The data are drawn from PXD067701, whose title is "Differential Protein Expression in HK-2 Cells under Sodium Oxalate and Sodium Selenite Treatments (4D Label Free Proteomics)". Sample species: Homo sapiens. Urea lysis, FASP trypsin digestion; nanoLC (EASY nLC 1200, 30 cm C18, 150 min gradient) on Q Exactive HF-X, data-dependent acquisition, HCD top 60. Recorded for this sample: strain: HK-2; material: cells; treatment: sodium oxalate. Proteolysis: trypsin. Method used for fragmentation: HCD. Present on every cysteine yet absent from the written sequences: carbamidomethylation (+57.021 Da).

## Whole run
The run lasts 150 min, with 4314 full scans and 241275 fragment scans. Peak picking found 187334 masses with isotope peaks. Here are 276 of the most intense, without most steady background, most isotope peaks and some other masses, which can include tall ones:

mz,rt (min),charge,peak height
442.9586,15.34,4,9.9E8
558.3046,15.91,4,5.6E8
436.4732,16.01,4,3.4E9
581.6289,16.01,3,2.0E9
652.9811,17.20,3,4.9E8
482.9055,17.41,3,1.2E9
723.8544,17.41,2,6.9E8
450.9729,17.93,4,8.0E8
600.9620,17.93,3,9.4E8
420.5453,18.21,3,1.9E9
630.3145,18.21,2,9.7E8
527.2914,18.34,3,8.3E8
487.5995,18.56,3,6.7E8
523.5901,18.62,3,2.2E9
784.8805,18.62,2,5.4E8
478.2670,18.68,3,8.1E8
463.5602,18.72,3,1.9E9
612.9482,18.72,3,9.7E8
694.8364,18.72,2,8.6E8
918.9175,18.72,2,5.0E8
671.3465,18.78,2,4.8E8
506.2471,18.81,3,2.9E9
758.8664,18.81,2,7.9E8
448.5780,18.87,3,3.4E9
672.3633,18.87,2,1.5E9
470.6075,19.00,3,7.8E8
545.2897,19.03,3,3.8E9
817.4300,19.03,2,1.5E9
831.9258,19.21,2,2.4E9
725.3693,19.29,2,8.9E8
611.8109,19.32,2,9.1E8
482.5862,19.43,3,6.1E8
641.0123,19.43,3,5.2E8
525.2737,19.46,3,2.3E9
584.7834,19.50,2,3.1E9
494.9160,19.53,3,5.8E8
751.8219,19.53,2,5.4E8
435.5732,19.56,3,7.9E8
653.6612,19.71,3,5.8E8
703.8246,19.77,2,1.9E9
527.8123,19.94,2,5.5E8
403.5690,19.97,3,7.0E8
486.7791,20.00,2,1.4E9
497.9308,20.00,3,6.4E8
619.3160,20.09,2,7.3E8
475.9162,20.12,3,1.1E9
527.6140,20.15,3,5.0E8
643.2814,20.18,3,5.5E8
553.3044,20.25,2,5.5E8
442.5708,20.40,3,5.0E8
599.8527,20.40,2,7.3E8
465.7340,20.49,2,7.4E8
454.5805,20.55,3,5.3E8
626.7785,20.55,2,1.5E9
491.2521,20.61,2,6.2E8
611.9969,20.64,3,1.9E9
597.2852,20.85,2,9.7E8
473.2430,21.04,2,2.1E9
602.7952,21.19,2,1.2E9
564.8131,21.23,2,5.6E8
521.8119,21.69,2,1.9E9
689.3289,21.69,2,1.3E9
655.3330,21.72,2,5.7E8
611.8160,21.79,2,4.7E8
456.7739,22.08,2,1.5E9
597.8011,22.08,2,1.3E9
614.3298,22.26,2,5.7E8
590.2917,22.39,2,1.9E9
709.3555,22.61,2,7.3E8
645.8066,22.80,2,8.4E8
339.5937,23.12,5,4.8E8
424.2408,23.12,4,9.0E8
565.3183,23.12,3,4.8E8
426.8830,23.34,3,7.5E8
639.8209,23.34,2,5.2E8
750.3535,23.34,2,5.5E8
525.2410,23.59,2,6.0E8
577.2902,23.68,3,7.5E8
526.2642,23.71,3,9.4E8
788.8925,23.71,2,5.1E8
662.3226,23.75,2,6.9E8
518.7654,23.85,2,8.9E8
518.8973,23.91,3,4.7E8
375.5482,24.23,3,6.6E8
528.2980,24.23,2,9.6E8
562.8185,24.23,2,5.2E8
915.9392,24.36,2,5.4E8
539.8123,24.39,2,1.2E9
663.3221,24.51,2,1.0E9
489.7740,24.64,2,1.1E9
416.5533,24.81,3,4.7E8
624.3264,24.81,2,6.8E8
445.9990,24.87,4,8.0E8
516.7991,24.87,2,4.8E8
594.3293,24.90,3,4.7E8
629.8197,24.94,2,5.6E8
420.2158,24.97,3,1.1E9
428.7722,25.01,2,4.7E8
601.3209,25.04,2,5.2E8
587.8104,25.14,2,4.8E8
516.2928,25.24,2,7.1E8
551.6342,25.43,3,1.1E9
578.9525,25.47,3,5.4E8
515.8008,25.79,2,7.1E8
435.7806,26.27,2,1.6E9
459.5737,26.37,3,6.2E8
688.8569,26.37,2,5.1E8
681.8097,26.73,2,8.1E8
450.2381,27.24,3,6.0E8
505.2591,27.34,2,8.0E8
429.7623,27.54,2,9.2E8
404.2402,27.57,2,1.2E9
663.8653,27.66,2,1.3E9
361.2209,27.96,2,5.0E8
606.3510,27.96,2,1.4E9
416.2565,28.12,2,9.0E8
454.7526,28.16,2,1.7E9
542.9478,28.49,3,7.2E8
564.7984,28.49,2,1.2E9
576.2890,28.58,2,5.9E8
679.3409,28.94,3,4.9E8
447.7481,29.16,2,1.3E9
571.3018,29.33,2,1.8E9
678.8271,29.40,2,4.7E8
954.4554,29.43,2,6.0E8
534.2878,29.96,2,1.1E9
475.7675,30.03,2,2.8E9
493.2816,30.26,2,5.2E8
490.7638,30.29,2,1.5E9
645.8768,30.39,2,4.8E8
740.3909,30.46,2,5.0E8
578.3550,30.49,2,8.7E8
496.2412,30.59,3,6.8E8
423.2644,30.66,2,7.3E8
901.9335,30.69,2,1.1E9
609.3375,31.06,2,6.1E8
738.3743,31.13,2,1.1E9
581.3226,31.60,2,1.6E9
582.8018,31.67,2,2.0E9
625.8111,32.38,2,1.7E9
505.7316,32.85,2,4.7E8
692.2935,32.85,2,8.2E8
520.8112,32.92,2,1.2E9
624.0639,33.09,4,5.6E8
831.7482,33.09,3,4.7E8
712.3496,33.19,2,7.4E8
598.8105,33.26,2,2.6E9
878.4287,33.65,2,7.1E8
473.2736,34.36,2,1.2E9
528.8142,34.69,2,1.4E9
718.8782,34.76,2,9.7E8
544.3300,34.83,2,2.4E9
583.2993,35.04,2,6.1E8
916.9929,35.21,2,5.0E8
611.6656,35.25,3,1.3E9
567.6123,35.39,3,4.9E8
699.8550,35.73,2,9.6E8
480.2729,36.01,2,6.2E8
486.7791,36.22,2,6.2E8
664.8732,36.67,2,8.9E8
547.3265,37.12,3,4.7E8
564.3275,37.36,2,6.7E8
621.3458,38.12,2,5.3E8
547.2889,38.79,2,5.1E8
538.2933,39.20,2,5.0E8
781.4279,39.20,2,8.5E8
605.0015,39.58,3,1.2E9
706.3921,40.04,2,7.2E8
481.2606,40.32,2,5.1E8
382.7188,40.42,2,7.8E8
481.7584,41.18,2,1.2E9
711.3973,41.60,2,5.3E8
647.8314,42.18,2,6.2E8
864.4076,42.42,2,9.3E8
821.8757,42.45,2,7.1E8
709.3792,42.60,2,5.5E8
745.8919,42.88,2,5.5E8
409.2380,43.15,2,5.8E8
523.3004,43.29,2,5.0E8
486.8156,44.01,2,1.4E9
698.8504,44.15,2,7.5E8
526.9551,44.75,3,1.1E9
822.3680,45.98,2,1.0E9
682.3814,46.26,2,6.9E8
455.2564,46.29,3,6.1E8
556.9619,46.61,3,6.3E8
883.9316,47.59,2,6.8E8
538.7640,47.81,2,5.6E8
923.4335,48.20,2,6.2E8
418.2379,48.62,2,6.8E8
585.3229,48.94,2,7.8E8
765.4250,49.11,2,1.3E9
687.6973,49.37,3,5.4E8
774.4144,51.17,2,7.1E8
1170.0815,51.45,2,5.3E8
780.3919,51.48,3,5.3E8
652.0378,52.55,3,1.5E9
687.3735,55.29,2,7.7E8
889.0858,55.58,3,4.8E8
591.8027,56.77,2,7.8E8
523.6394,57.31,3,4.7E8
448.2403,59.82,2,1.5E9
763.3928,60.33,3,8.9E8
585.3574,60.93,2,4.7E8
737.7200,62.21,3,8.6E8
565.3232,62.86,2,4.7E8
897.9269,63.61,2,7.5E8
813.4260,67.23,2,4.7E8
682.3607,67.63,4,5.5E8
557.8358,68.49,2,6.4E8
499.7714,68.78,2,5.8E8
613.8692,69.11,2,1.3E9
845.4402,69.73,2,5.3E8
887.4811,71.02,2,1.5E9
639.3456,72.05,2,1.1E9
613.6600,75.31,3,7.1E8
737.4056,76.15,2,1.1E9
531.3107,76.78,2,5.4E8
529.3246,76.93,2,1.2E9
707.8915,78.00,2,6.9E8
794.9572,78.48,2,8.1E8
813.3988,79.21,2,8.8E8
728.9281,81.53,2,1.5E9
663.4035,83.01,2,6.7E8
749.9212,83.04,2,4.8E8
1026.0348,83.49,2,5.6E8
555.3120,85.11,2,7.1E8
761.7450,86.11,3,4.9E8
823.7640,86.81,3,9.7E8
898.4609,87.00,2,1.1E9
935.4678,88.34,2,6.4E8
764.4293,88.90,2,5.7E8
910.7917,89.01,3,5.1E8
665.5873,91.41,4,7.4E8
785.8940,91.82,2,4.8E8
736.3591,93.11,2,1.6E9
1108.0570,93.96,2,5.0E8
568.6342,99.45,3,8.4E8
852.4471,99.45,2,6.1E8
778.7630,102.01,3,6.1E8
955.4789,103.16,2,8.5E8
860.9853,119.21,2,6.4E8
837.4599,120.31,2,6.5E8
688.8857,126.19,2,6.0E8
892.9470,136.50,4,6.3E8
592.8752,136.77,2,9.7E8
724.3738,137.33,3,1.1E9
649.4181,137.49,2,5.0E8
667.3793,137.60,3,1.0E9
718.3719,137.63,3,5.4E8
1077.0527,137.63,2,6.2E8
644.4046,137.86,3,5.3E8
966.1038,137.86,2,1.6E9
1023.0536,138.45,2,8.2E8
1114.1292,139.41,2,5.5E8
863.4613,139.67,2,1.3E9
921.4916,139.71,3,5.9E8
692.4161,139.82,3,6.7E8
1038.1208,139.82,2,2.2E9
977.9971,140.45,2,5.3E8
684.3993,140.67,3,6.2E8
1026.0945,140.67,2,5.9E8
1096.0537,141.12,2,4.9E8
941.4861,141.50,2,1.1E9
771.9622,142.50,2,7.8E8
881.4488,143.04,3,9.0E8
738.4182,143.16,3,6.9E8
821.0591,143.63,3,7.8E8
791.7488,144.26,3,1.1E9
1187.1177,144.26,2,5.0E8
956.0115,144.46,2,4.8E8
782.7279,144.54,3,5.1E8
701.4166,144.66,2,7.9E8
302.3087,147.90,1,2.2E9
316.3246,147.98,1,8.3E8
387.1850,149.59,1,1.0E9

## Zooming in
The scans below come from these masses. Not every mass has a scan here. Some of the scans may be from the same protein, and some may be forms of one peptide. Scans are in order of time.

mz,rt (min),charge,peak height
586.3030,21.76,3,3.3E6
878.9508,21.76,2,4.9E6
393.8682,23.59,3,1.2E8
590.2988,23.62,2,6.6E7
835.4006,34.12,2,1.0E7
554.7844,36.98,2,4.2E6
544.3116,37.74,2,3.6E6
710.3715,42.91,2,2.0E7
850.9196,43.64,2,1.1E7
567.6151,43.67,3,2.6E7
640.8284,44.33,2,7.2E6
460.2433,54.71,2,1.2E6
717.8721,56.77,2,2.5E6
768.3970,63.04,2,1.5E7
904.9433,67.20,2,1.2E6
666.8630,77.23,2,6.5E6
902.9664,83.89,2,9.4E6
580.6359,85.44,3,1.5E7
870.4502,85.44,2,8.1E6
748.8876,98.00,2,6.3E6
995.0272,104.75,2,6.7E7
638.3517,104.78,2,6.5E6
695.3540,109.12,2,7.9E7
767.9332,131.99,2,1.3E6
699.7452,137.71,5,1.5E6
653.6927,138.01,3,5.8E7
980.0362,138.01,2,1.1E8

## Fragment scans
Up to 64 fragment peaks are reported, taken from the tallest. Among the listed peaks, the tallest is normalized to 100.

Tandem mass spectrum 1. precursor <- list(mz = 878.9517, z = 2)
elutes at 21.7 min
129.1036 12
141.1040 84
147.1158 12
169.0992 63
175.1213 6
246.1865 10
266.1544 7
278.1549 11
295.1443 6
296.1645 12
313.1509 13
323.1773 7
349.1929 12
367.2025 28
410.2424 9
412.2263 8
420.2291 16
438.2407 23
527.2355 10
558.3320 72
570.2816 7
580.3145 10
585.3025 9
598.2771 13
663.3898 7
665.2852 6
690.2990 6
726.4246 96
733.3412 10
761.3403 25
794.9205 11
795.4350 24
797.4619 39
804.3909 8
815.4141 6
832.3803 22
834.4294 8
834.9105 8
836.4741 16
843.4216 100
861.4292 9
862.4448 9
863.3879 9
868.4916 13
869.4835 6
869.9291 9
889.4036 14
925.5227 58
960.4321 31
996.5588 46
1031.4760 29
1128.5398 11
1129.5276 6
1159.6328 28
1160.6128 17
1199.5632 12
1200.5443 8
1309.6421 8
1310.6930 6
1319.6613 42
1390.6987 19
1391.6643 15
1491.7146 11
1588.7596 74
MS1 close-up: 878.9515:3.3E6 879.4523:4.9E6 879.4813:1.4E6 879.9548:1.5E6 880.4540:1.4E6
Potential peptides: {"APPTACYAGAAPAPSQVK": 0.99}
From: CCAAT/enhancer-binding protein beta (CEBPB, P17676)
What each peak is:
| m/z | ion |
|---|---|
| 147.1158 | y1 |
| 246.1865 | y2 |
| 558.3320 | y5 |
| 726.4246 | y7 |
| 797.4619 | y8 |
| 868.4916 | y9 |
| 925.5227 | y10 |
| 996.5588 | y11 |
| 1159.6328 | y12 |
| 580.3145 | y12++ |
| 1319.6613 | y13 |
| 1390.6987 | y14 |
| 843.4216 | y17++ |
| 169.0992 | b2 |
| 266.1544 | b3 |
| 367.2025 | b4 |
| 438.2407 | b5 |
| 598.2771 | b6 |
| 761.3403 | b7 |
| 832.3803 | b8 |
| 889.4036 | b9 |
| 960.4321 | b10 |
| 1031.4760 | b11 |
| 1128.5398 | b12 |
| 1199.5632 | b13 |
| 129.1036 | y1-H2O |
| 834.4294 | y17-H2O++ |
| 834.9105 | y17-NH3++ |
| 349.1929 | b4-H2O |
| 420.2291 | b5-H2O |
| 141.1040 | a2 |
| 410.2424 | a5 |
| 570.2816 | a6 |
| 733.3412 | a7 |
| 869.9291 | parent-H2O++ |
| 278.1549 | internal PPT-H2O |
| 296.1645 | internal PPT |
| 412.2263 | internal PSQV |
| 527.2355 | internal PPTAC |
| 690.2990 | internal PPTACY |

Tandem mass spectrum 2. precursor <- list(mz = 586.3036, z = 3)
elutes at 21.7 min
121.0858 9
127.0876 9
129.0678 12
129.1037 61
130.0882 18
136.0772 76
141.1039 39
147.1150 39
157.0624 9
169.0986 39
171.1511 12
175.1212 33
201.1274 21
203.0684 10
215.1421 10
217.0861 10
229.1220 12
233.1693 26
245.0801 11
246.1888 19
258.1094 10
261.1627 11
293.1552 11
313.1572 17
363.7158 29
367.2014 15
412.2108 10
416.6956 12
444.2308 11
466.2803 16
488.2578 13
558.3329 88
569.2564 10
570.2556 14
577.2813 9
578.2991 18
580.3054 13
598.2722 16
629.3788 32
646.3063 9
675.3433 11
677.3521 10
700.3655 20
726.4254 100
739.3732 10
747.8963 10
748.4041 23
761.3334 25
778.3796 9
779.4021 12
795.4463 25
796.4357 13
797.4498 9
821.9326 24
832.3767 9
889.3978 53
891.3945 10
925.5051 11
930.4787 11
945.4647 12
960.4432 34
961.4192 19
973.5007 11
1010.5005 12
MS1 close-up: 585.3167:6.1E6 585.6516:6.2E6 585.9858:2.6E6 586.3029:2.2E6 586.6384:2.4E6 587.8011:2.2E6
Same neutral mass as scan 1, in a different charge state and at about the same time. The peaks in common include that scan's b10, y1, y2, y5, y7, y8, y10 and y12++.
Potential peptides: {"APPTACYAGAAPAPSQVK": 0.99}
From: CCAAT/enhancer-binding protein beta (CEBPB, P17676)
What each peak is:
| m/z | ion |
|---|---|
| 147.1150 | y1 |
| 246.1888 | y2 |
| 558.3329 | y5 |
| 629.3788 | y6 |
| 726.4254 | y7 |
| 363.7158 | y7++ |
| 797.4498 | y8 |
| 925.5051 | y10 |
| 580.3054 | y12++ |
| 169.0986 | b2 |
| 367.2014 | b4 |
| 598.2722 | b6 |
| 761.3334 | b7 |
| 832.3767 | b8 |
| 889.3978 | b9 |
| 960.4432 | b10 |
| 129.1037 | y1-H2O |
| 130.0882 | y1-NH3 |
| 141.1039 | a2 |
| 129.0678 | internal AG |
| 136.0772 | immonium Y |

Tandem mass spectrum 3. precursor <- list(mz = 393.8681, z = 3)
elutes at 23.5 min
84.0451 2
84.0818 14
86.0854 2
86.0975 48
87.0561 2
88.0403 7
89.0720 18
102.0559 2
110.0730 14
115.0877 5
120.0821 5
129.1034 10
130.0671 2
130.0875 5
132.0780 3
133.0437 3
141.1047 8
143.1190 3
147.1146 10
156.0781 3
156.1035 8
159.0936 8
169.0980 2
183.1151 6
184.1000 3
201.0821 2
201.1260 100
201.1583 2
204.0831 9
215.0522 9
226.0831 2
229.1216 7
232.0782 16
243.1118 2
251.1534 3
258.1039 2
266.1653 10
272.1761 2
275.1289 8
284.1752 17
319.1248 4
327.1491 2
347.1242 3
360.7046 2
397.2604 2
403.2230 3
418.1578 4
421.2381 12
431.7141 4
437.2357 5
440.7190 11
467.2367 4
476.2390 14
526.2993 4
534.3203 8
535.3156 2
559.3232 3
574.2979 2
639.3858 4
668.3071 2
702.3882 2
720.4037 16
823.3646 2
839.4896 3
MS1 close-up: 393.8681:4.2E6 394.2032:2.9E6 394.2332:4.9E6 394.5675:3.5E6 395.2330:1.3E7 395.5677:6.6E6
Potential peptides: {"DIACWIHHK": 0.99}
From: Cathepsin D (CTSD, P07339)
What each peak is:
| m/z | ion |
|---|---|
| 147.1146 | y1 |
| 284.1752 | y2 |
| 421.2381 | y3 |
| 534.3203 | y4 |
| 720.4037 | y5 |
| 360.7046 | y5++ |
| 440.7190 | y6++ |
| 476.2390 | y7++ |
| 229.1216 | b2 |
| 129.1034 | y1-H2O |
| 130.0875 | y1-NH3 |
| 266.1653 | y2-H2O |
| 403.2230 | y3-H2O |
| 88.0403 | a1 |
| 201.1260 | a2 |
| 204.0831 | internal AC-CO |
| 232.0782 | internal AC |
| 251.1534 | internal IH |
| 275.1289 | internal HH |
| 319.1248 | internal CW-CO |
| 347.1242 | internal CW |
| 418.1578 | internal ACW |
| 437.2357 | internal WIH |
| 574.2979 | internal WIHH |
| 84.0818 | immonium K-NH3 |
| 86.0975 | immonium L/I |
| 110.0730 | immonium H |
| 133.0437 | immonium C(cam) |
| 159.0936 | immonium W |

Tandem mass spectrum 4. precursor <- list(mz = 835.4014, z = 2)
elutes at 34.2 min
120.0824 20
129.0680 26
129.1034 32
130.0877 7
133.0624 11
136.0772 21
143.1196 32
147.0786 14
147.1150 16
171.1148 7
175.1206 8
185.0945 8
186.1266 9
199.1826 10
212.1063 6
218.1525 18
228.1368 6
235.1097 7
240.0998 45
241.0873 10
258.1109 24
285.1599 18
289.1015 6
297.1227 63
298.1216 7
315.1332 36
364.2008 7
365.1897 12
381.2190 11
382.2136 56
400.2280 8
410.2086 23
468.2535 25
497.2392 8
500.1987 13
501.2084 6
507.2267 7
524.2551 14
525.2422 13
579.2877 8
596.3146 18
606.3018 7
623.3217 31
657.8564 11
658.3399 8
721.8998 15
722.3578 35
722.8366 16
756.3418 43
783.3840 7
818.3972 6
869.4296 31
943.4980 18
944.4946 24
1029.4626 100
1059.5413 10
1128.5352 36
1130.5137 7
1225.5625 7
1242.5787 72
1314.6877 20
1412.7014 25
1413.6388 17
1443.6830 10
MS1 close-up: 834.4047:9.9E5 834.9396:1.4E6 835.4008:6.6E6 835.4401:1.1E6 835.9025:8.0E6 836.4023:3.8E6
Potential peptides: {"EQGINVCLCQSYAK": 0.99}
From: Aspartate aminotransferase, mitochondrial (GOT2, P00505)
What each peak is:
| m/z | ion |
|---|---|
| 147.1150 | y1 |
| 218.1525 | y2 |
| 381.2190 | y3 |
| 468.2535 | y4 |
| 596.3146 | y5 |
| 756.3418 | y6 |
| 869.4296 | y7 |
| 1029.4626 | y8 |
| 1128.5352 | y9 |
| 1242.5787 | y10 |
| 1412.7014 | y12 |
| 258.1109 | b2 |
| 315.1332 | b3 |
| 129.1034 | y1-H2O |
| 130.0877 | y1-NH3 |
| 579.2877 | y5-NH3 |
| 1225.5625 | y10-NH3 |
| 240.0998 | b2-H2O |
| 241.0873 | b2-NH3 |
| 297.1227 | b3-H2O |
| 410.2086 | b4-H2O |
| 524.2551 | b5-H2O |
| 525.2422 | b5-NH3 |
| 623.3217 | b6-H2O |
| 143.1196 | internal GI-CO |
| 171.1148 | internal GI |
| 228.1368 | internal IN |
| 235.1097 | internal YA |
| 285.1599 | internal GIN |
| 289.1015 | internal CQ |
| 136.0772 | immonium Y |

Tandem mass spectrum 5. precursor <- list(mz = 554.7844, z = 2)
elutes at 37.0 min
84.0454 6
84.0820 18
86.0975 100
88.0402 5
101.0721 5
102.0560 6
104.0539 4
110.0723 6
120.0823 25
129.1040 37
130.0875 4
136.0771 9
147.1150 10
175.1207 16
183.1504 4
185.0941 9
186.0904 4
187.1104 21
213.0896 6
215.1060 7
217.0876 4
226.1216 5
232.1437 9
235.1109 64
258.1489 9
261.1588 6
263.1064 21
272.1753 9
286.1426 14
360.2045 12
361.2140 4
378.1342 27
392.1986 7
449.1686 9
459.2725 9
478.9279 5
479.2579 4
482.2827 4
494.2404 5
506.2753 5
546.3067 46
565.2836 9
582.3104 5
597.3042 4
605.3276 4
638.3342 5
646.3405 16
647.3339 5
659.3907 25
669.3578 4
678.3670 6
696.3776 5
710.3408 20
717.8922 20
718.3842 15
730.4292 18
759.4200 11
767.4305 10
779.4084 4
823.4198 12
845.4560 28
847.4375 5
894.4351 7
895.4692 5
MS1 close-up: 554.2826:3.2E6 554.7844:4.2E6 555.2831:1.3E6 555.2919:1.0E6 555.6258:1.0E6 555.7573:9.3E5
Potential peptides: {"DGILGM[Oxidation]AYPR": 0.70}
From: Cathepsin D (CTSD, P07339), if the peptide is right
What each peak is:
| m/z | ion |
|---|---|
| 175.1207 | y1 |
| 272.1753 | y2 |
| 506.2753 | y4 |
| 710.3408 | y6 |
| 823.4198 | y7 |
| 286.1426 | b3 |
| 646.3405 | y6-CH4SO |
| 759.4200 | y7-CH4SO |
| 88.0402 | a1 |
| 258.1489 | a3 |
| 86.0975 | immonium L/I |
| 104.0539 | immonium M |
| 136.0771 | immonium Y |

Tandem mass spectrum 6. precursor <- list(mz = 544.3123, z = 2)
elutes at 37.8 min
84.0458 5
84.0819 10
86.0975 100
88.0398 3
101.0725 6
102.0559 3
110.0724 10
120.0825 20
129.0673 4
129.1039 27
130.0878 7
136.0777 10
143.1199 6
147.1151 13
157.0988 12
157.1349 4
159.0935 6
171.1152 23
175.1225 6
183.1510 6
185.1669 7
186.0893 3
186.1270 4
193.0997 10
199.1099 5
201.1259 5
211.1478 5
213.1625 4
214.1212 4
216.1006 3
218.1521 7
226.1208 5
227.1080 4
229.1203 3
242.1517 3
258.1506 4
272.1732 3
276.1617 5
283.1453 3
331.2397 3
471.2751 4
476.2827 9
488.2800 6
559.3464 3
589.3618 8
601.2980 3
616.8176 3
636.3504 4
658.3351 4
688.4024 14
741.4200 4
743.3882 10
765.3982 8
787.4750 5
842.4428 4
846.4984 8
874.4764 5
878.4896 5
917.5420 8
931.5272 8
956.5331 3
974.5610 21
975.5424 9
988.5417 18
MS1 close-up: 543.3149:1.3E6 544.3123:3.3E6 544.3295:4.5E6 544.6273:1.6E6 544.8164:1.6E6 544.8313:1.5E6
Potential peptides: {"VGGSVEDLIAK": 0.99}
From: Cathepsin D (CTSD, P07339)
What each peak is:
| m/z | ion |
|---|---|
| 147.1151 | y1 |
| 218.1521 | y2 |
| 331.2397 | y3 |
| 559.3464 | y5 |
| 688.4024 | y6 |
| 787.4750 | y7 |
| 874.4764 | y8 |
| 931.5272 | y9 |
| 988.5417 | y10 |
| 157.0988 | b2 |
| 214.1212 | b3 |
| 130.0878 | y1-NH3 |
| 201.1259 | y2-NH3 |
| 283.1453 | b4-H2O |
| 129.1039 | a2 |
| 186.1270 | a3 |
| 229.1203 | internal VE |
| 84.0458 | immonium E-H2O |
| 84.0819 | immonium K-NH3 |
| 86.0975 | immonium L/I |
| 88.0398 | immonium D |
| 102.0559 | immonium E |

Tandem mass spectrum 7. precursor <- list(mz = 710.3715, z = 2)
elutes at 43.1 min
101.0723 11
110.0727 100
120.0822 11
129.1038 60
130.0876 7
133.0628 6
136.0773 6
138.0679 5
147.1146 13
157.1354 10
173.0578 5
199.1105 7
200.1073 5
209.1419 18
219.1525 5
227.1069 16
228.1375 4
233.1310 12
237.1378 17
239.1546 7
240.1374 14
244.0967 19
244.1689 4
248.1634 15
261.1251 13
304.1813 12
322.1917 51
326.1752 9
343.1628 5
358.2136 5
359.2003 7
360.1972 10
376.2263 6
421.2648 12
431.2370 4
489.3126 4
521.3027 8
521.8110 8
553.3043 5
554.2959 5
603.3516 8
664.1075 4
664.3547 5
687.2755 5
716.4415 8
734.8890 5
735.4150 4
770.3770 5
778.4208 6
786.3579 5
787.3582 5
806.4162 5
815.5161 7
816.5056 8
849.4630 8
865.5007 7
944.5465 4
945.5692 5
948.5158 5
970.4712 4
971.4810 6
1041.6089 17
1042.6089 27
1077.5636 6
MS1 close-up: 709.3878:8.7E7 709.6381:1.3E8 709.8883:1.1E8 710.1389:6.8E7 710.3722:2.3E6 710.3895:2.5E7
Potential peptides: {"DQVEVASGLTLCK": 0.90}
From: Cathepsin D (CTSD, P07339)
What each peak is:
| m/z | ion |
|---|---|
| 147.1146 | y1 |
| 778.4208 | y7 |
| 849.4630 | y8 |
| 948.5158 | y9 |
| 1077.5636 | y10 |
| 244.0967 | b2 |
| 343.1628 | b3 |
| 786.3579 | b8 |
| 129.1038 | y1-H2O |
| 130.0876 | y1-NH3 |
| 101.0723 | immonium Q |
| 787.3582 | b8 isotope |

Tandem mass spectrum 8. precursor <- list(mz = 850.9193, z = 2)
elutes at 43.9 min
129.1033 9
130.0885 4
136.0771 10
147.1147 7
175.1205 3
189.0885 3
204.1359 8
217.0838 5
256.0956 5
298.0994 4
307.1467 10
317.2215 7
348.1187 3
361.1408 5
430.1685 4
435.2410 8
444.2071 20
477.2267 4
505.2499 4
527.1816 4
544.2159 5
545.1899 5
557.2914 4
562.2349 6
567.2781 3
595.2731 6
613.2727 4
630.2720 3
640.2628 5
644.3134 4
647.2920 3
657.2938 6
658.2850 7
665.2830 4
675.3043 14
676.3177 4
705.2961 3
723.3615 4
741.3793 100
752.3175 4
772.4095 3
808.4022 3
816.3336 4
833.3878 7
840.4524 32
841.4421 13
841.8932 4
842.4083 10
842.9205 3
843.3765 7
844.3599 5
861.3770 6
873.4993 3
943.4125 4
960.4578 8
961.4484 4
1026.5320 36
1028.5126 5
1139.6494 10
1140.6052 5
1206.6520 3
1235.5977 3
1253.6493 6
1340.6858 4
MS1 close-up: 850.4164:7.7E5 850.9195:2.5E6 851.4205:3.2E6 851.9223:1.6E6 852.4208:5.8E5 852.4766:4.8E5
Potential peptides: {"DTGSSNLWVPSIHCK": 0.99}
From: Cathepsin D (CTSD, P07339)
What each peak is:
| m/z | ion |
|---|---|
| 147.1147 | y1 |
| 307.1467 | y2 |
| 444.2071 | y3 |
| 557.2914 | y4 |
| 644.3134 | y5 |
| 741.3793 | y6 |
| 840.4524 | y7 |
| 1026.5320 | y8 |
| 1253.6493 | y10 |
| 1340.6858 | y11 |
| 217.0838 | b2 |
| 361.1408 | b4 |
| 675.3043 | b7 |
| 861.3770 | b8 |
| 960.4578 | b9 |
| 129.1033 | y1-H2O |
| 130.0885 | y1-NH3 |
| 723.3615 | y6-H2O |
| 505.2499 | y8-NH3++ |
| 256.0956 | b3-H2O |
| 430.1685 | b5-H2O |
| 544.2159 | b6-H2O |
| 545.1899 | b6-NH3 |
| 657.2938 | b7-H2O |
| 658.2850 | b7-NH3 |
| 843.3765 | b8-H2O |
| 844.3599 | b8-NH3 |
| 943.4125 | b9-NH3 |
| 189.0885 | a2 |
| 833.3878 | a8 |
| 841.8932 | parent-H2O++ |
| 842.4083 | parent-NH3++ |
| 298.0994 | internal HC |
| 435.2410 | internal PSIH |
| 595.2731 | internal PSIHC |

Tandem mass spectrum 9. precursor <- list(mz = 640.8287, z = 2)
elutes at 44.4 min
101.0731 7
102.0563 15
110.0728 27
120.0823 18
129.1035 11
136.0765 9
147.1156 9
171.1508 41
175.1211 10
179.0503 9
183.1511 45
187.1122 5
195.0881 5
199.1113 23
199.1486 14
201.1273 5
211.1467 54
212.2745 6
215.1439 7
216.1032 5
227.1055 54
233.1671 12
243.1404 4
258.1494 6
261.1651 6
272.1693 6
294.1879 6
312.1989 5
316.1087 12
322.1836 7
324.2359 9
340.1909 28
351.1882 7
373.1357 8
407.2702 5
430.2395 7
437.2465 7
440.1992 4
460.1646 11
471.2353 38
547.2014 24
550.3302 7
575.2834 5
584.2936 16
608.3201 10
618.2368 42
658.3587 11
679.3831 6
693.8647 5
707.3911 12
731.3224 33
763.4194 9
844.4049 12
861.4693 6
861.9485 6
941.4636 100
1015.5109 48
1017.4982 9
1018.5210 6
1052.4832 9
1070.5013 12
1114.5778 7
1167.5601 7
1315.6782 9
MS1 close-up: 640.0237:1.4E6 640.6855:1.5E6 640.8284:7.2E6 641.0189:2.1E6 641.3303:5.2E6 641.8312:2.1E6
Potential peptides: {"LPEPLLASSGHC": 0.99}
From: CCAAT/enhancer-binding protein beta (CEBPB, P17676)
What each peak is:
| m/z | ion |
|---|---|
| 179.0503 | y1 |
| 316.1087 | y2 |
| 373.1357 | y3 |
| 460.1646 | y4 |
| 547.2014 | y5 |
| 618.2368 | y6 |
| 731.3224 | y7 |
| 844.4049 | y8 |
| 941.4636 | y9 |
| 471.2353 | y9++ |
| 1070.5013 | y10 |
| 1167.5601 | y11 |
| 211.1467 | b2 |
| 340.1909 | b3 |
| 437.2465 | b4 |
| 550.3302 | b5 |
| 575.2834 | y11-H2O++ |
| 322.1836 | b3-H2O |
| 183.1511 | a2 |
| 312.1989 | a3 |
| 195.0881 | internal GH |
| 199.1113 | internal PE-CO |
| 227.1055 | internal PE |
| 102.0563 | immonium E |
| 110.0728 | immonium H |

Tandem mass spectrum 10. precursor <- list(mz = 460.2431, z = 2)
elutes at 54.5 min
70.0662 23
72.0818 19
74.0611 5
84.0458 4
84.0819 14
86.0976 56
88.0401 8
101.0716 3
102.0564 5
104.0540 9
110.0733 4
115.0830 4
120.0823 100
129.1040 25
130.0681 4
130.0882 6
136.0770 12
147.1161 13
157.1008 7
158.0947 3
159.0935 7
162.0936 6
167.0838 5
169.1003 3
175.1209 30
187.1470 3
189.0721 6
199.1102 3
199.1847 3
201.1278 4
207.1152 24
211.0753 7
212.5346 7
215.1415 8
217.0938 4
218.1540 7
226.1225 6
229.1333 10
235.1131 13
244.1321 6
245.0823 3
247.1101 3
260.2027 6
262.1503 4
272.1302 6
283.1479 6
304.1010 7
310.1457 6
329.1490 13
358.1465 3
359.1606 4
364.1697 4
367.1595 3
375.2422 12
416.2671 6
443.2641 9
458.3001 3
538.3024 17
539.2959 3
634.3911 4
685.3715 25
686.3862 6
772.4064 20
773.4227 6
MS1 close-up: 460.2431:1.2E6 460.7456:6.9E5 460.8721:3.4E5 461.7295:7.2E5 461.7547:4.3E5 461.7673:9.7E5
Potential peptides: {"FSFYLSR": 0.99}
From: Cathepsin D (CTSD, P07339)
What each peak is:
| m/z | ion |
|---|---|
| 175.1209 | y1 |
| 262.1503 | y2 |
| 375.2422 | y3 |
| 538.3024 | y4 |
| 685.3715 | y5 |
| 772.4064 | y6 |
| 235.1131 | b2 |
| 158.0947 | y1-NH3 |
| 364.1697 | b3-H2O |
| 207.1152 | a2 |
| 86.0976 | immonium L/I |
| 120.0823 | immonium F |
| 136.0770 | immonium Y |

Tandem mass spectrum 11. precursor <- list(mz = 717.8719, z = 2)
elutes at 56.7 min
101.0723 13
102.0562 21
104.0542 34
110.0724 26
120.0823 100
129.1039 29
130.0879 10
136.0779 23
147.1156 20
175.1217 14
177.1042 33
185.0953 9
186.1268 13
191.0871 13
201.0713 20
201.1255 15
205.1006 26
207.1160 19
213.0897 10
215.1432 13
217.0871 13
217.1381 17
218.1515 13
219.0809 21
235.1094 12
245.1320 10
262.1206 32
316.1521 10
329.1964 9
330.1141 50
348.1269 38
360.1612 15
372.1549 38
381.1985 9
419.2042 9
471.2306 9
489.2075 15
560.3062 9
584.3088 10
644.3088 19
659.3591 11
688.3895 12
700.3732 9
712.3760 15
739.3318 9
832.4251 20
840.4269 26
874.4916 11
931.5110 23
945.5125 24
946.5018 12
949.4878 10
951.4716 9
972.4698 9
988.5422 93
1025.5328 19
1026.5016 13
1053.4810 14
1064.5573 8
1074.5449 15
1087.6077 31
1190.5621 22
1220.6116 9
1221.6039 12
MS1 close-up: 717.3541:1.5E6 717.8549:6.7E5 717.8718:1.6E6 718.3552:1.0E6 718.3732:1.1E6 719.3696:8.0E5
Relative to scan 6, the neutral mass is about 347.12 Da heavier. The peaks in common include scan 6's y1, y2, y6, y8, y9 and y10.
Potential peptides: {"MSEVGGSVEDLIAK": 0.99}
From: Cathepsin D (CTSD, P07339)
What each peak is:
| m/z | ion |
|---|---|
| 147.1156 | y1 |
| 218.1515 | y2 |
| 688.3895 | y6 |
| 874.4916 | y8 |
| 931.5110 | y9 |
| 988.5422 | y10 |
| 1087.6077 | y11 |
| 219.0809 | b2 |
| 348.1269 | b3 |
| 129.1039 | y1-H2O |
| 130.0879 | y1-NH3 |
| 201.1255 | y2-NH3 |
| 201.0713 | b2-H2O |
| 330.1141 | b3-H2O |
| 191.0871 | a2 |
| 316.1521 | internal SEV |
| 102.0562 | immonium E |
| 104.0542 | immonium M |

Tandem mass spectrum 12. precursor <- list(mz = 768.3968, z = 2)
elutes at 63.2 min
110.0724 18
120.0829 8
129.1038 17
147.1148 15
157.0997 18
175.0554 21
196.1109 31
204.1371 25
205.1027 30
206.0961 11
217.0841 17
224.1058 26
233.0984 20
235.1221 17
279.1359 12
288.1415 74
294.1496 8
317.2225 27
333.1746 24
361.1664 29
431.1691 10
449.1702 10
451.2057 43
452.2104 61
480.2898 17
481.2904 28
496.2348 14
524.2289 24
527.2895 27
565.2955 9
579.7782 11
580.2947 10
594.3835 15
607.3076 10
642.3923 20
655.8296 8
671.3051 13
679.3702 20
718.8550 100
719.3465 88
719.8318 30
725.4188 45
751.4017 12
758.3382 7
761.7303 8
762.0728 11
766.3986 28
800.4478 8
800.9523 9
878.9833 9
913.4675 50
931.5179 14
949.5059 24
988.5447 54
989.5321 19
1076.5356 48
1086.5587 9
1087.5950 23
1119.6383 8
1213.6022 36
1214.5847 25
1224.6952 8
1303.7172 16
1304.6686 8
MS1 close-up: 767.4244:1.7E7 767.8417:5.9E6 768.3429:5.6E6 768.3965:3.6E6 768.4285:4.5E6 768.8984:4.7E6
Relative to scan 11, the neutral mass is about 101.05 Da heavier. Shared peaks include that scan's y1, y9, y10 and y11. Moved by the same mass: that scan's b3 to 449.1702 (b4 here).
Potential peptides: {"TMSEVGGSVEDLIAK": 0.90}
From: Cathepsin D (CTSD, P07339)
What each peak is:
| m/z | ion |
|---|---|
| 147.1148 | y1 |
| 931.5179 | y9 |
| 988.5447 | y10 |
| 1087.5950 | y11 |
| 233.0984 | b2 |
| 449.1702 | b4 |
| 129.1038 | y1-H2O |
| 431.1691 | b4-H2O |
| 205.1027 | a2 |

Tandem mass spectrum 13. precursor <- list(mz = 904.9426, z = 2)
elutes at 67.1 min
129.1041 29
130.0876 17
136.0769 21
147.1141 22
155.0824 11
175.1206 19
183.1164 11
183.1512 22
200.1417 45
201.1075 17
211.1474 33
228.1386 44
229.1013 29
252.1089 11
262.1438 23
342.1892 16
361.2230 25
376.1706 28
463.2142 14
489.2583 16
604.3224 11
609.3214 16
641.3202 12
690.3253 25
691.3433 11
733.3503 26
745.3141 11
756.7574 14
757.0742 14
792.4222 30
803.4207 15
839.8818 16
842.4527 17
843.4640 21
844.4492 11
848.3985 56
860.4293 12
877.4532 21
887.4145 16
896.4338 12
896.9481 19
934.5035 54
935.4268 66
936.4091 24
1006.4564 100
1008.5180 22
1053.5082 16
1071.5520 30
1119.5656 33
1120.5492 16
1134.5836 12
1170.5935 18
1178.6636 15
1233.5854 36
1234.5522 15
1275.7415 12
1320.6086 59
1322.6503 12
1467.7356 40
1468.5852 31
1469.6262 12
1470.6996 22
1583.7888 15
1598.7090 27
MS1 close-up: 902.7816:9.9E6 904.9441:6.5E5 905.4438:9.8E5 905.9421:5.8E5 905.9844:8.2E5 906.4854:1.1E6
Potential peptides: {"IPMFSNLASDEQDSVR": 0.99}
From: Serine/threonine-protein phosphatase 2A 65 kDa regulatory subunit A alpha isoform (PPP2R1A, P30153)
What each peak is:
| m/z | ion |
|---|---|
| 175.1206 | y1 |
| 361.2230 | y3 |
| 604.3224 | y5 |
| 733.3503 | y6 |
| 935.4268 | y8 |
| 1006.4564 | y9 |
| 1233.5854 | y11 |
| 1320.6086 | y12 |
| 1598.7090 | y14 |
| 848.3985 | y15++ |
| 211.1474 | b2 |
| 342.1892 | b3 |
| 489.2583 | b4 |
| 690.3253 | b6 |
| 803.4207 | b7 |
| 839.8818 | y15-NH3++ |
| 183.1512 | a2 |
| 896.4338 | parent-NH3++ |
| 376.1706 | internal PMF |

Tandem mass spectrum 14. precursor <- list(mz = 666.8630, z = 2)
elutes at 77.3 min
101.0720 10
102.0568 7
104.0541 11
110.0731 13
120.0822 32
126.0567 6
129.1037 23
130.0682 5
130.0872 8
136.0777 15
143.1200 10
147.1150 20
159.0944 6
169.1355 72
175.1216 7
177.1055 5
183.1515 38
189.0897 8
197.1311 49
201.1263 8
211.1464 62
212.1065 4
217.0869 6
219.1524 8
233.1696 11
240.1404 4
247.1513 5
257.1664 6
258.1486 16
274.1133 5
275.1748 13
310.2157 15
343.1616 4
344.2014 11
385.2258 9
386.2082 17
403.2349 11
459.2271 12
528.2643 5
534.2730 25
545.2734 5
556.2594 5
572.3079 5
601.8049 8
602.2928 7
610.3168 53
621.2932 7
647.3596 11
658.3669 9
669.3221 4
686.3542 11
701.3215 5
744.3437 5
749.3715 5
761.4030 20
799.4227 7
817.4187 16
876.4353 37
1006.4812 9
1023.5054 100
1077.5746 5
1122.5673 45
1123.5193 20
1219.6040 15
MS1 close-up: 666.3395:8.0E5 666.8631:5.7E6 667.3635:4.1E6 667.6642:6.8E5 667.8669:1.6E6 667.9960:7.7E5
Potential peptides: {"LPVFDNLMQQK": 0.99}
From: Cathepsin D (CTSD, P07339)
What each peak is:
| m/z | ion |
|---|---|
| 147.1150 | y1 |
| 275.1748 | y2 |
| 403.2349 | y3 |
| 534.2730 | y4 |
| 647.3596 | y5 |
| 761.4030 | y6 |
| 876.4353 | y7 |
| 1023.5054 | y8 |
| 1122.5673 | y9 |
| 1219.6040 | y10 |
| 610.3168 | y10++ |
| 211.1464 | b2 |
| 310.2157 | b3 |
| 572.3079 | b5 |
| 686.3542 | b6 |
| 129.1037 | y1-H2O |
| 130.0872 | y1-NH3 |
| 258.1486 | y2-NH3 |
| 385.2258 | y3-H2O |
| 386.2082 | y3-NH3 |
| 1006.4812 | y8-NH3 |
| 601.8049 | y10-NH3++ |
| 669.3221 | b6-NH3 |
| 183.1515 | a2 |
| 169.1355 | internal PV-CO |
| 197.1311 | internal PV |
| 343.1616 | internal DNL |
| 344.2014 | internal PVF |
| 459.2271 | internal PVFD |
| 101.0720 | immonium Q |
| 104.0541 | immonium M |
| 120.0822 | immonium F |

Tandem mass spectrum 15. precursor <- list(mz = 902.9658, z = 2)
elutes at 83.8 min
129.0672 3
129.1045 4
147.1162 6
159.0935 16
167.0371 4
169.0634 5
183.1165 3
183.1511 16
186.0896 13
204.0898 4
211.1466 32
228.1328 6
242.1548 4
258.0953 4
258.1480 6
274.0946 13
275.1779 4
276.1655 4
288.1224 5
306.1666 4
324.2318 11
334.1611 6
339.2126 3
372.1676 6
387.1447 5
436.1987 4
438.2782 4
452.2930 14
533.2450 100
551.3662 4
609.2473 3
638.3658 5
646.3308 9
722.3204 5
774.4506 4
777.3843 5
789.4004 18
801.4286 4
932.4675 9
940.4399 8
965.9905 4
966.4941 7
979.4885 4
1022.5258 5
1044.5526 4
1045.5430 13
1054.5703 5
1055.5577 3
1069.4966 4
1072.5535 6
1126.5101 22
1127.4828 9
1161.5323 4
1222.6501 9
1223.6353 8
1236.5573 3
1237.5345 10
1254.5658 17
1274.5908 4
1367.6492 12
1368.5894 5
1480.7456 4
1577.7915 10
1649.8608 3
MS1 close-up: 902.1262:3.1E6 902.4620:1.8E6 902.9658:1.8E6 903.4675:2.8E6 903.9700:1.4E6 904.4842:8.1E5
Potential peptides: {"GAVPLIQGEYMIPCEK": 0.99}
From: Cathepsin D (CTSD, P07339)
What each peak is:
| m/z | ion |
|---|---|
| 147.1162 | y1 |
| 533.2450 | y4 |
| 646.3308 | y5 |
| 940.4399 | y7 |
| 1126.5101 | y9 |
| 1254.5658 | y10 |
| 1367.6492 | y11 |
| 1480.7456 | y12 |
| 1577.7915 | y13 |
| 789.4004 | y13++ |
| 129.0672 | b2 |
| 438.2782 | b5 |
| 551.3662 | b6 |
| 129.1045 | y1-H2O |
| 258.1480 | y2-H2O |
| 1236.5573 | y10-H2O |
| 1237.5345 | y10-NH3 |
| 183.1511 | internal PL-CO |
| 186.0896 | internal QG |
| 211.1466 | internal PL |
| 242.1548 | internal IQ |
| 258.0953 | internal PC |
| 324.2318 | internal PLI |
| 452.2930 | internal PLIQ |

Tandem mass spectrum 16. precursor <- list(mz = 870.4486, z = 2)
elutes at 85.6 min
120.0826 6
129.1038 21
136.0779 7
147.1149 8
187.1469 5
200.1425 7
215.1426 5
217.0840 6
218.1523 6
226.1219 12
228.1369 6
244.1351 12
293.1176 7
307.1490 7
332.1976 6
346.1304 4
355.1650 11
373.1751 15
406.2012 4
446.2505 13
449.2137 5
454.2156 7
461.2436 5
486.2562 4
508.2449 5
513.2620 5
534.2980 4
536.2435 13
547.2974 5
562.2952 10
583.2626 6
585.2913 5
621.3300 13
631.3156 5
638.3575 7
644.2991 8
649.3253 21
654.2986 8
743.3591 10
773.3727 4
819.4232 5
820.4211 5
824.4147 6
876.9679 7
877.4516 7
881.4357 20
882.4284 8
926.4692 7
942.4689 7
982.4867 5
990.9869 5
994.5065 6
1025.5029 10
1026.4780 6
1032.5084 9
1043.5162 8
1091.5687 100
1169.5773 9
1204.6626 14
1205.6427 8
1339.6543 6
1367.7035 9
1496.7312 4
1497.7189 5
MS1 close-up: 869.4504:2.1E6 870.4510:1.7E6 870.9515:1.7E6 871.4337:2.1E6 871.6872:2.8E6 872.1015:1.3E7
Potential peptides: {"DKEYLPIGGLAEFCK": 0.99}
From: Aspartate aminotransferase, mitochondrial (GOT2, P00505)
What each peak is:
| m/z | ion |
|---|---|
| 147.1149 | y1 |
| 307.1490 | y2 |
| 454.2156 | y3 |
| 583.2626 | y4 |
| 654.2986 | y5 |
| 824.4147 | y7 |
| 881.4357 | y8 |
| 994.5065 | y9 |
| 1091.5687 | y10 |
| 1204.6626 | y11 |
| 1367.7035 | y12 |
| 1496.7312 | y13 |
| 244.1351 | b2 |
| 373.1751 | b3 |
| 536.2435 | b4 |
| 649.3253 | b5 |
| 129.1038 | y1-H2O |
| 226.1219 | b2-H2O |
| 355.1650 | b3-H2O |
| 631.3156 | b5-H2O |
| 508.2449 | a4 |
| 621.3300 | a5 |
| 228.1369 | internal IGG |
| 293.1176 | internal EY |
| 406.2012 | internal EYL |
| 461.2436 | internal LAEF |
| 534.2980 | internal KEYL |
| 120.0826 | immonium F |
| 136.0779 | immonium Y |

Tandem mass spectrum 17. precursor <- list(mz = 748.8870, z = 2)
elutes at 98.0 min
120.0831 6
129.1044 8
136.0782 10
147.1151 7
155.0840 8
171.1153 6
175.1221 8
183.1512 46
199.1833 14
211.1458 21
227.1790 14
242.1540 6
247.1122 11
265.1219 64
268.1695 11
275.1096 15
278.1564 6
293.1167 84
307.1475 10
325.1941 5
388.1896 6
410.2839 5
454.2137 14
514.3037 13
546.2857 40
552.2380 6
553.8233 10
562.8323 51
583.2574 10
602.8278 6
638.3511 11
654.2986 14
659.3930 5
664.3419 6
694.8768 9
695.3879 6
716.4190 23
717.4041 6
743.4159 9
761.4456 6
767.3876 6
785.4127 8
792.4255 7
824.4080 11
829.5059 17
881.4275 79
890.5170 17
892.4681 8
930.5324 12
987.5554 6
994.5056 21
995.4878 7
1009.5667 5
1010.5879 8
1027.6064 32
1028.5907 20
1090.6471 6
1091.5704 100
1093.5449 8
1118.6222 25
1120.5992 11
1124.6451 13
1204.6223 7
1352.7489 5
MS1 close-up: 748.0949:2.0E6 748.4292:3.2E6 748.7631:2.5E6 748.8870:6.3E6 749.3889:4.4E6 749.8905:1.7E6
Against scan 16, the neutral mass is about 243.12 Da lighter. Recurring here: that scan's y2, y3, y4, y5, y7, y8, y9 and y10. Shifted by that mass: scan 16's b4 to 293.1167 (b2 here).
Potential peptides: {"EYLPIGGLAEFCK": 0.99}
From: Aspartate aminotransferase, mitochondrial (GOT2, P00505)
What each peak is:
| m/z | ion |
|---|---|
| 147.1151 | y1 |
| 307.1475 | y2 |
| 454.2137 | y3 |
| 583.2574 | y4 |
| 654.2986 | y5 |
| 767.3876 | y6 |
| 824.4080 | y7 |
| 881.4275 | y8 |
| 994.5056 | y9 |
| 1091.5704 | y10 |
| 546.2857 | y10++ |
| 602.8278 | y11++ |
| 293.1167 | b2 |
| 129.1044 | y1-H2O |
| 275.1096 | b2-H2O |
| 388.1896 | b3-H2O |
| 265.1219 | a2 |
| 171.1153 | internal IG |
| 183.1512 | internal LP-CO |
| 211.1458 | internal LP |
| 242.1540 | internal GLA |
| 268.1695 | internal PIG |
| 120.0831 | immonium F |
| 136.0782 | immonium Y |
Further peaks fit a co-eluting peptide: LLIQVGHEPMPPTLGTNVLGR, charge 3, m/z 748.10; its peaks: y1 175.1221, b2 227.1790, y6 659.3930, b8 890.5170, y10 1027.6064, y13 1352.7489

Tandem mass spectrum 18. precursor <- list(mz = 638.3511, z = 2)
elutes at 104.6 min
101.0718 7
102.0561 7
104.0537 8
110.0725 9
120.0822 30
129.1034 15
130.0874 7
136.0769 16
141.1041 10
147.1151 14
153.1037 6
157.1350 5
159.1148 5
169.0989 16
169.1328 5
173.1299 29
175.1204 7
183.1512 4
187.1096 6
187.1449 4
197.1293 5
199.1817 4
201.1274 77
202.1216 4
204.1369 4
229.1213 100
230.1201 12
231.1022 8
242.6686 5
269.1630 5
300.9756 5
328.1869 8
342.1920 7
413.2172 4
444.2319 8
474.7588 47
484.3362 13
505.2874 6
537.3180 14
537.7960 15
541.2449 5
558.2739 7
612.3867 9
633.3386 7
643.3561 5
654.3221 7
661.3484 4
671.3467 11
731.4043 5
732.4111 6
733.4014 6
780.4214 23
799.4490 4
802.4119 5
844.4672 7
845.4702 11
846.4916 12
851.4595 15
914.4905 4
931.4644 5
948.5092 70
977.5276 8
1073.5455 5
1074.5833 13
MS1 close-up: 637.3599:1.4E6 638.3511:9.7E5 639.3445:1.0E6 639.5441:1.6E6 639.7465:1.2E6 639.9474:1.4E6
Potential peptides: {"DLVPAFQNLMK": 0.99}
From: Serine/threonine-protein phosphatase 2A 65 kDa regulatory subunit A alpha isoform (PPP2R1A, P30153)
What each peak is:
| m/z | ion |
|---|---|
| 147.1151 | y1 |
| 505.2874 | y4 |
| 633.3386 | y5 |
| 780.4214 | y6 |
| 851.4595 | y7 |
| 948.5092 | y8 |
| 474.7588 | y8++ |
| 229.1213 | b2 |
| 328.1869 | b3 |
| 643.3561 | b6 |
| 129.1034 | y1-H2O |
| 130.0874 | y1-NH3 |
| 201.1274 | a2 |
| 141.1041 | internal PA-CO |
| 169.0989 | internal PA |
| 197.1293 | internal VP |
| 444.2319 | internal PAFQ |
| 558.2739 | internal PAFQN |
| 101.0718 | immonium Q |
| 104.0537 | immonium M |
| 120.0822 | immonium F |

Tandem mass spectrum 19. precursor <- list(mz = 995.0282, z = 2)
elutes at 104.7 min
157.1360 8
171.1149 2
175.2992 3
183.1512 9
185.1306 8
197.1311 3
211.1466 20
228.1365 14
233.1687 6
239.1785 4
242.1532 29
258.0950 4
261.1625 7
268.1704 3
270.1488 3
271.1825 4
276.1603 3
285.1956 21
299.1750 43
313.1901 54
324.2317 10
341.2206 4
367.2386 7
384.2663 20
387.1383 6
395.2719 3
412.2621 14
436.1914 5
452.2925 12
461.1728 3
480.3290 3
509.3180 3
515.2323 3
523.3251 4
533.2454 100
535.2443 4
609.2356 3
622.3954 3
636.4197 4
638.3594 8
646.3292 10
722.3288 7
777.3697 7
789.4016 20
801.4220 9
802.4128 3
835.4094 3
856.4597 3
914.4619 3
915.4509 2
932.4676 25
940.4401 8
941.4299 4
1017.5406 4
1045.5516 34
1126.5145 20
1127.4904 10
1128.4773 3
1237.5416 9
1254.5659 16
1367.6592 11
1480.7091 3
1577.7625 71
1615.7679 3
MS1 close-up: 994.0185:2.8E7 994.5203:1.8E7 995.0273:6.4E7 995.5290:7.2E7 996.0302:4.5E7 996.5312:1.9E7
Relative to scan 15, this peptide measures about 184.12 Da heavier. The peaks in common include scan 15's y4, y5, y7, y9, y10, y11, y13 and y13++. Shifted by that mass: scan 15's b2 to 313.1901 (b4 here), b5 to 622.3954 (b7 here).
Potential peptides: {"AIGAVPLIQGEYMIPCEK": 0.99}
From: Cathepsin D (CTSD, P07339)
What each peak is:
| m/z | ion |
|---|---|
| 276.1603 | y2 |
| 436.1914 | y3 |
| 533.2454 | y4 |
| 646.3292 | y5 |
| 777.3697 | y6 |
| 940.4401 | y7 |
| 1126.5145 | y9 |
| 1254.5659 | y10 |
| 1367.6592 | y11 |
| 1480.7091 | y12 |
| 1577.7625 | y13 |
| 789.4016 | y13++ |
| 185.1306 | b2 |
| 242.1532 | b3 |
| 313.1901 | b4 |
| 412.2621 | b5 |
| 509.3180 | b6 |
| 622.3954 | b7 |
| 515.2323 | y4-H2O |
| 1237.5416 | y10-NH3 |
| 157.1360 | a2 |
| 285.1956 | a4 |
| 384.2663 | a5 |
| 171.1149 | internal IG |
| 183.1512 | internal PL-CO |
| 197.1311 | internal VP |
| 211.1466 | internal PL |
| 228.1365 | internal GAV |
| 258.0950 | internal PC |
| 268.1704 | internal AVP |
| 299.1750 | internal IQG |
| 324.2317 | internal PLI |
| 341.2206 | internal IGAV |
| 387.1383 | internal PCE |
| 452.2925 | internal PLIQ |
| 638.3594 | internal PLIQGE |

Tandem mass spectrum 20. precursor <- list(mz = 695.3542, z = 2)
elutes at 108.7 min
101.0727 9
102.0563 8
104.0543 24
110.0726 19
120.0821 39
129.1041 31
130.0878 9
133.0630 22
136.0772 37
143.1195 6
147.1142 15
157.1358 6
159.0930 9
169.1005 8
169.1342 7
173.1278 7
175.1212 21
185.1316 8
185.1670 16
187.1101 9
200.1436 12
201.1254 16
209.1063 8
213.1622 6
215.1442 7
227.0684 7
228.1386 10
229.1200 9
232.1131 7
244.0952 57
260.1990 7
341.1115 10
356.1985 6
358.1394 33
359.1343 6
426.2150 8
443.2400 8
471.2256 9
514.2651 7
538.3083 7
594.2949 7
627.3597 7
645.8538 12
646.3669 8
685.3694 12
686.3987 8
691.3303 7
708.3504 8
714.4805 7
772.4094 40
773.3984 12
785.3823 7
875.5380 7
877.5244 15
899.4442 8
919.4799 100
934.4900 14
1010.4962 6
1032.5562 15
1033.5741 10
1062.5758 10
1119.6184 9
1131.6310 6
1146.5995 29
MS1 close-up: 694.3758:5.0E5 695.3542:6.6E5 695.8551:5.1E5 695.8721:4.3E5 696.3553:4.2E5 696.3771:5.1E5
Relative to scan 10, the neutral mass is about 470.22 Da heavier. Shared peaks include that scan's y1, y4, y5 and y6.
Potential peptides: {"DQNIFSFYLSR": 0.99}
From: Cathepsin D (CTSD, P07339)
What each peak is:
| m/z | ion |
|---|---|
| 175.1212 | y1 |
| 538.3083 | y4 |
| 685.3694 | y5 |
| 772.4094 | y6 |
| 919.4799 | y7 |
| 1032.5562 | y8 |
| 1146.5995 | y9 |
| 244.0952 | b2 |
| 358.1394 | b3 |
| 471.2256 | b4 |
| 227.0684 | b2-NH3 |
| 341.1115 | b3-NH3 |
| 200.1436 | internal NI-CO |
| 201.1254 | internal LS |
| 228.1386 | internal NI |
| 356.1985 | internal QNI |
| 101.0727 | immonium Q |
| 120.0821 | immonium F |
| 136.0772 | immonium Y |

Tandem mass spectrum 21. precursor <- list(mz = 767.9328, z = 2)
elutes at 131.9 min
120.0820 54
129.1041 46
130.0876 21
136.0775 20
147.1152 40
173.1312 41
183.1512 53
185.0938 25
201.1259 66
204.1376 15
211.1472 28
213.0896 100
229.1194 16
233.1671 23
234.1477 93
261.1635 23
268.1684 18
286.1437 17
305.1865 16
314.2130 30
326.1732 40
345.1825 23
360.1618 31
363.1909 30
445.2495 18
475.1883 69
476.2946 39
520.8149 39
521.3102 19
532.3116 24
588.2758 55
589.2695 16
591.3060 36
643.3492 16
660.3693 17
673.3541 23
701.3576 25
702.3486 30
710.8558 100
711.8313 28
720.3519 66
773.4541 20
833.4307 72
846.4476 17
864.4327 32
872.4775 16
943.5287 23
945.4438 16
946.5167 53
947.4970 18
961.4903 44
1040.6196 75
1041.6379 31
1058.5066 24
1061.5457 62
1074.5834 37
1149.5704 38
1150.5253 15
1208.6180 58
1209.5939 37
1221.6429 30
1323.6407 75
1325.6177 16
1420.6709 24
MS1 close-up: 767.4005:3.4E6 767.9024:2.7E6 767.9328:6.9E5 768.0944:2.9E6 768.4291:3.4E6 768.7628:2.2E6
Potential peptides: {"SIIFIDELDAIGTK": 0.99}
From: 26S proteasome regulatory subunit 6A (PSMC3, P17980)
What each peak is:
| m/z | ion |
|---|---|
| 147.1152 | y1 |
| 305.1865 | y3 |
| 961.4903 | y9 |
| 1074.5834 | y10 |
| 1221.6429 | y11 |
| 201.1259 | b2 |
| 314.2130 | b3 |
| 129.1041 | y1-H2O |
| 130.0876 | y1-NH3 |
| 173.1312 | a2 |
| 120.0820 | immonium F |

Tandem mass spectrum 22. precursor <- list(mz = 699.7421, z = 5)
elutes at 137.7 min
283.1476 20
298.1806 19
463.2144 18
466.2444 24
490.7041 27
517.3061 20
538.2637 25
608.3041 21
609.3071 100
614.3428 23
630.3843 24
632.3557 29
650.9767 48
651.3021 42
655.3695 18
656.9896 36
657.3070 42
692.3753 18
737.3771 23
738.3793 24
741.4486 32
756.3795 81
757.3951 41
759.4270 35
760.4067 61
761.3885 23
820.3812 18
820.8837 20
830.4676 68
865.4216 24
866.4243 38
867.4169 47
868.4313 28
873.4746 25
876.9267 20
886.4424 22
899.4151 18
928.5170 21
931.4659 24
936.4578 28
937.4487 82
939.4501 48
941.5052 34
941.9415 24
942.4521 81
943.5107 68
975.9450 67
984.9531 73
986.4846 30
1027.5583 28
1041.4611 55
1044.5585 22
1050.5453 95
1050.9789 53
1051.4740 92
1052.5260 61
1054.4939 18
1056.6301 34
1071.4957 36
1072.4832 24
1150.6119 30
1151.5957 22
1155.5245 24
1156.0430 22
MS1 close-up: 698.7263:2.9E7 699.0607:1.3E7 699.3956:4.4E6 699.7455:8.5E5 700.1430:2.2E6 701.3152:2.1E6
Potential peptides: {"SHFTDKETGQEHELIESMPLLEWFANNYK with an M+1 precursor": 0.30, "SHFTDKETGQ[Deamidated]EHELIESMPLLEWFANNYK": 0.30}
From: Eukaryotic peptide chain release factor subunit 1 (ETF1, P62495), if the peptide is right
What each peak is, assuming the first:
| m/z | ion |
|---|---|
| 538.2637 | y4 |
| 609.3071 | y5 |
| 756.3795 | y6 |
| 942.4521 | y7 |
| 1071.4957 | y8 |
| 820.3812 | b14++ |
| 876.9267 | b15++ |
| 984.9531 | b17++ |
| 1155.5245 | b20++ |
| 463.2144 | y7-NH3++ |
| 975.9450 | b17-H2O++ |
| 1041.4611 | b18-H2O++ |
| 820.8837 | b14++ isotope |

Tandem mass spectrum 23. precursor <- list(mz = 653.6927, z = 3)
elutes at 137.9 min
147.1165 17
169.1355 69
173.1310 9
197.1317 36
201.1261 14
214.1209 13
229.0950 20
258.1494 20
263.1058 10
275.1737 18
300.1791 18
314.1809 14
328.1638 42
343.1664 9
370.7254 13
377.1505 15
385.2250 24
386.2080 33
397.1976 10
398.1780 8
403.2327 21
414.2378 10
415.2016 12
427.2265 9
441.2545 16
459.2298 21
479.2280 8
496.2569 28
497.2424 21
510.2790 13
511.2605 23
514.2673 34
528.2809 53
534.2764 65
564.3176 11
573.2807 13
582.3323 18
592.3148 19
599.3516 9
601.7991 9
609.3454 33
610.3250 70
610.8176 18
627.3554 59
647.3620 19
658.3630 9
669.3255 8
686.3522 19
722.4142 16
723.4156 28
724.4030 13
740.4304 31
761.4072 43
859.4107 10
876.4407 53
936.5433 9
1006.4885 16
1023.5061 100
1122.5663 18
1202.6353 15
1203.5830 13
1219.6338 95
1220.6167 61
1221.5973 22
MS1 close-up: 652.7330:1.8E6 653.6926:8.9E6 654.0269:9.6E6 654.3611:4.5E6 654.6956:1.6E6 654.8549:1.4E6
Compared with scan 14, this peptide measures about 626.34 Da heavier. Recurring here: scan 14's y2, y3, y4, y5, y6, y7, y8 and y9. Moved by the same mass: scan 14's b3 to 936.5433 (b9 here).
Potential peptides: {"ISVNNVLPVFDNLMQQK": 0.99}
From: Cathepsin D (CTSD, P07339)
What each peak is:
| m/z | ion |
|---|---|
| 147.1165 | y1 |
| 275.1737 | y2 |
| 403.2327 | y3 |
| 534.2764 | y4 |
| 647.3620 | y5 |
| 761.4072 | y6 |
| 876.4407 | y7 |
| 1023.5061 | y8 |
| 1122.5663 | y9 |
| 1219.6338 | y10 |
| 201.1261 | b2 |
| 414.2378 | b4 |
| 528.2809 | b5 |
| 627.3554 | b6 |
| 740.4304 | b7 |
| 936.5433 | b9 |
| 258.1494 | y2-NH3 |
| 385.2250 | y3-H2O |
| 386.2080 | y3-NH3 |
| 859.4107 | y7-NH3 |
| 1006.4885 | y8-NH3 |
| 601.7991 | y10-NH3++ |
| 510.2790 | b5-H2O |
| 511.2605 | b5-NH3 |
| 609.3454 | b6-H2O |
| 610.3250 | b6-NH3 |
| 722.4142 | b7-H2O |
| 723.4156 | b7-NH3 |
| 173.1310 | a2 |
| 169.1355 | internal PV-CO |
| 197.1317 | internal PV |
| 214.1209 | internal VN |
| 229.0950 | internal NN |
| 263.1058 | internal FD |
| 328.1638 | internal VNN |
| 343.1664 | internal DNL |
| 377.1505 | internal FDN |
| 415.2016 | internal SVNN |
| 459.2298 | internal PVFD |

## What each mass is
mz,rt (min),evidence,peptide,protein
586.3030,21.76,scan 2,APPTACYAGAAPAPSQVK,CEBPB
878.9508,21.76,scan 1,APPTACYAGAAPAPSQVK,CEBPB
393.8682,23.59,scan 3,DIACWIHHK,CTSD
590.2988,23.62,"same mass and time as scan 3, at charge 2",DIACWIHHK,CTSD
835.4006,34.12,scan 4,EQGINVCLCQSYAK,GOT2
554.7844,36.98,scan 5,DGILGM[Oxidation]AYPR (uncertain),"CTSD, if the peptide is right"
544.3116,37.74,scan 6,VGGSVEDLIAK,CTSD
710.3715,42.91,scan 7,DQVEVASGLTLCK,CTSD
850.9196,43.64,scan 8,DTGSSNLWVPSIHCK,CTSD
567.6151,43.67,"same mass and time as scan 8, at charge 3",DTGSSNLWVPSIHCK,CTSD
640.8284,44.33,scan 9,LPEPLLASSGHC,CEBPB
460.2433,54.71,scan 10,FSFYLSR,CTSD
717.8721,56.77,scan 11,MSEVGGSVEDLIAK,CTSD
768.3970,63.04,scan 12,TMSEVGGSVEDLIAK,CTSD
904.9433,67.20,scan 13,IPMFSNLASDEQDSVR,PPP2R1A
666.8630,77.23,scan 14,LPVFDNLMQQK,CTSD
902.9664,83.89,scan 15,GAVPLIQGEYMIPCEK,CTSD
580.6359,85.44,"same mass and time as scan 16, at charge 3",DKEYLPIGGLAEFCK,GOT2
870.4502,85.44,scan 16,DKEYLPIGGLAEFCK,GOT2
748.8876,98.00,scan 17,EYLPIGGLAEFCK,GOT2
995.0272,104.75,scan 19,AIGAVPLIQGEYMIPCEK,CTSD
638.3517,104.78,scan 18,DLVPAFQNLMK,PPP2R1A
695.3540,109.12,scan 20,DQNIFSFYLSR,CTSD
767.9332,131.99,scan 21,SIIFIDELDAIGTK,PSMC3
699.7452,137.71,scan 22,SHFTDKETGQEHELIESMPLLEWFANNYK with an M+1 precursor (only a guess),"ETF1, if the peptide is right"
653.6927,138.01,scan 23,ISVNNVLPVFDNLMQQK,CTSD
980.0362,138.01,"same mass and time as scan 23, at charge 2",ISVNNVLPVFDNLMQQK,CTSD

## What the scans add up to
- Scans 1, 2 and 9: 2 peptides of CCAAT/enhancer-binding protein beta (CEBPB, P17676). These scans cover residues 243-260 and 334-345 of its 345 residues.
- Scans 3, 6, 7, 8, 10, 11, 12, 14, 15, 19, 20 and 23: 12 peptides of Cathepsin D (CTSD, P07339). These scans cover residues 35-49, 97-111, 114-122, 206-222, 225-235, 275-287 and 314-331 of its 412 residues. Scan 5 may belong here too.
- Scans 4, 16 and 17: 3 peptides of Aspartate aminotransferase, mitochondrial (GOT2, P00505). These scans cover residues 93-107 and 266-279 of its 430 residues.
- Scans 13 and 18: 2 peptides of Serine/threonine-protein phosphatase 2A 65 kDa regulatory subunit A alpha isoform (PPP2R1A, P30153). These scans cover residues 206-221 and 282-292 of its 589 residues.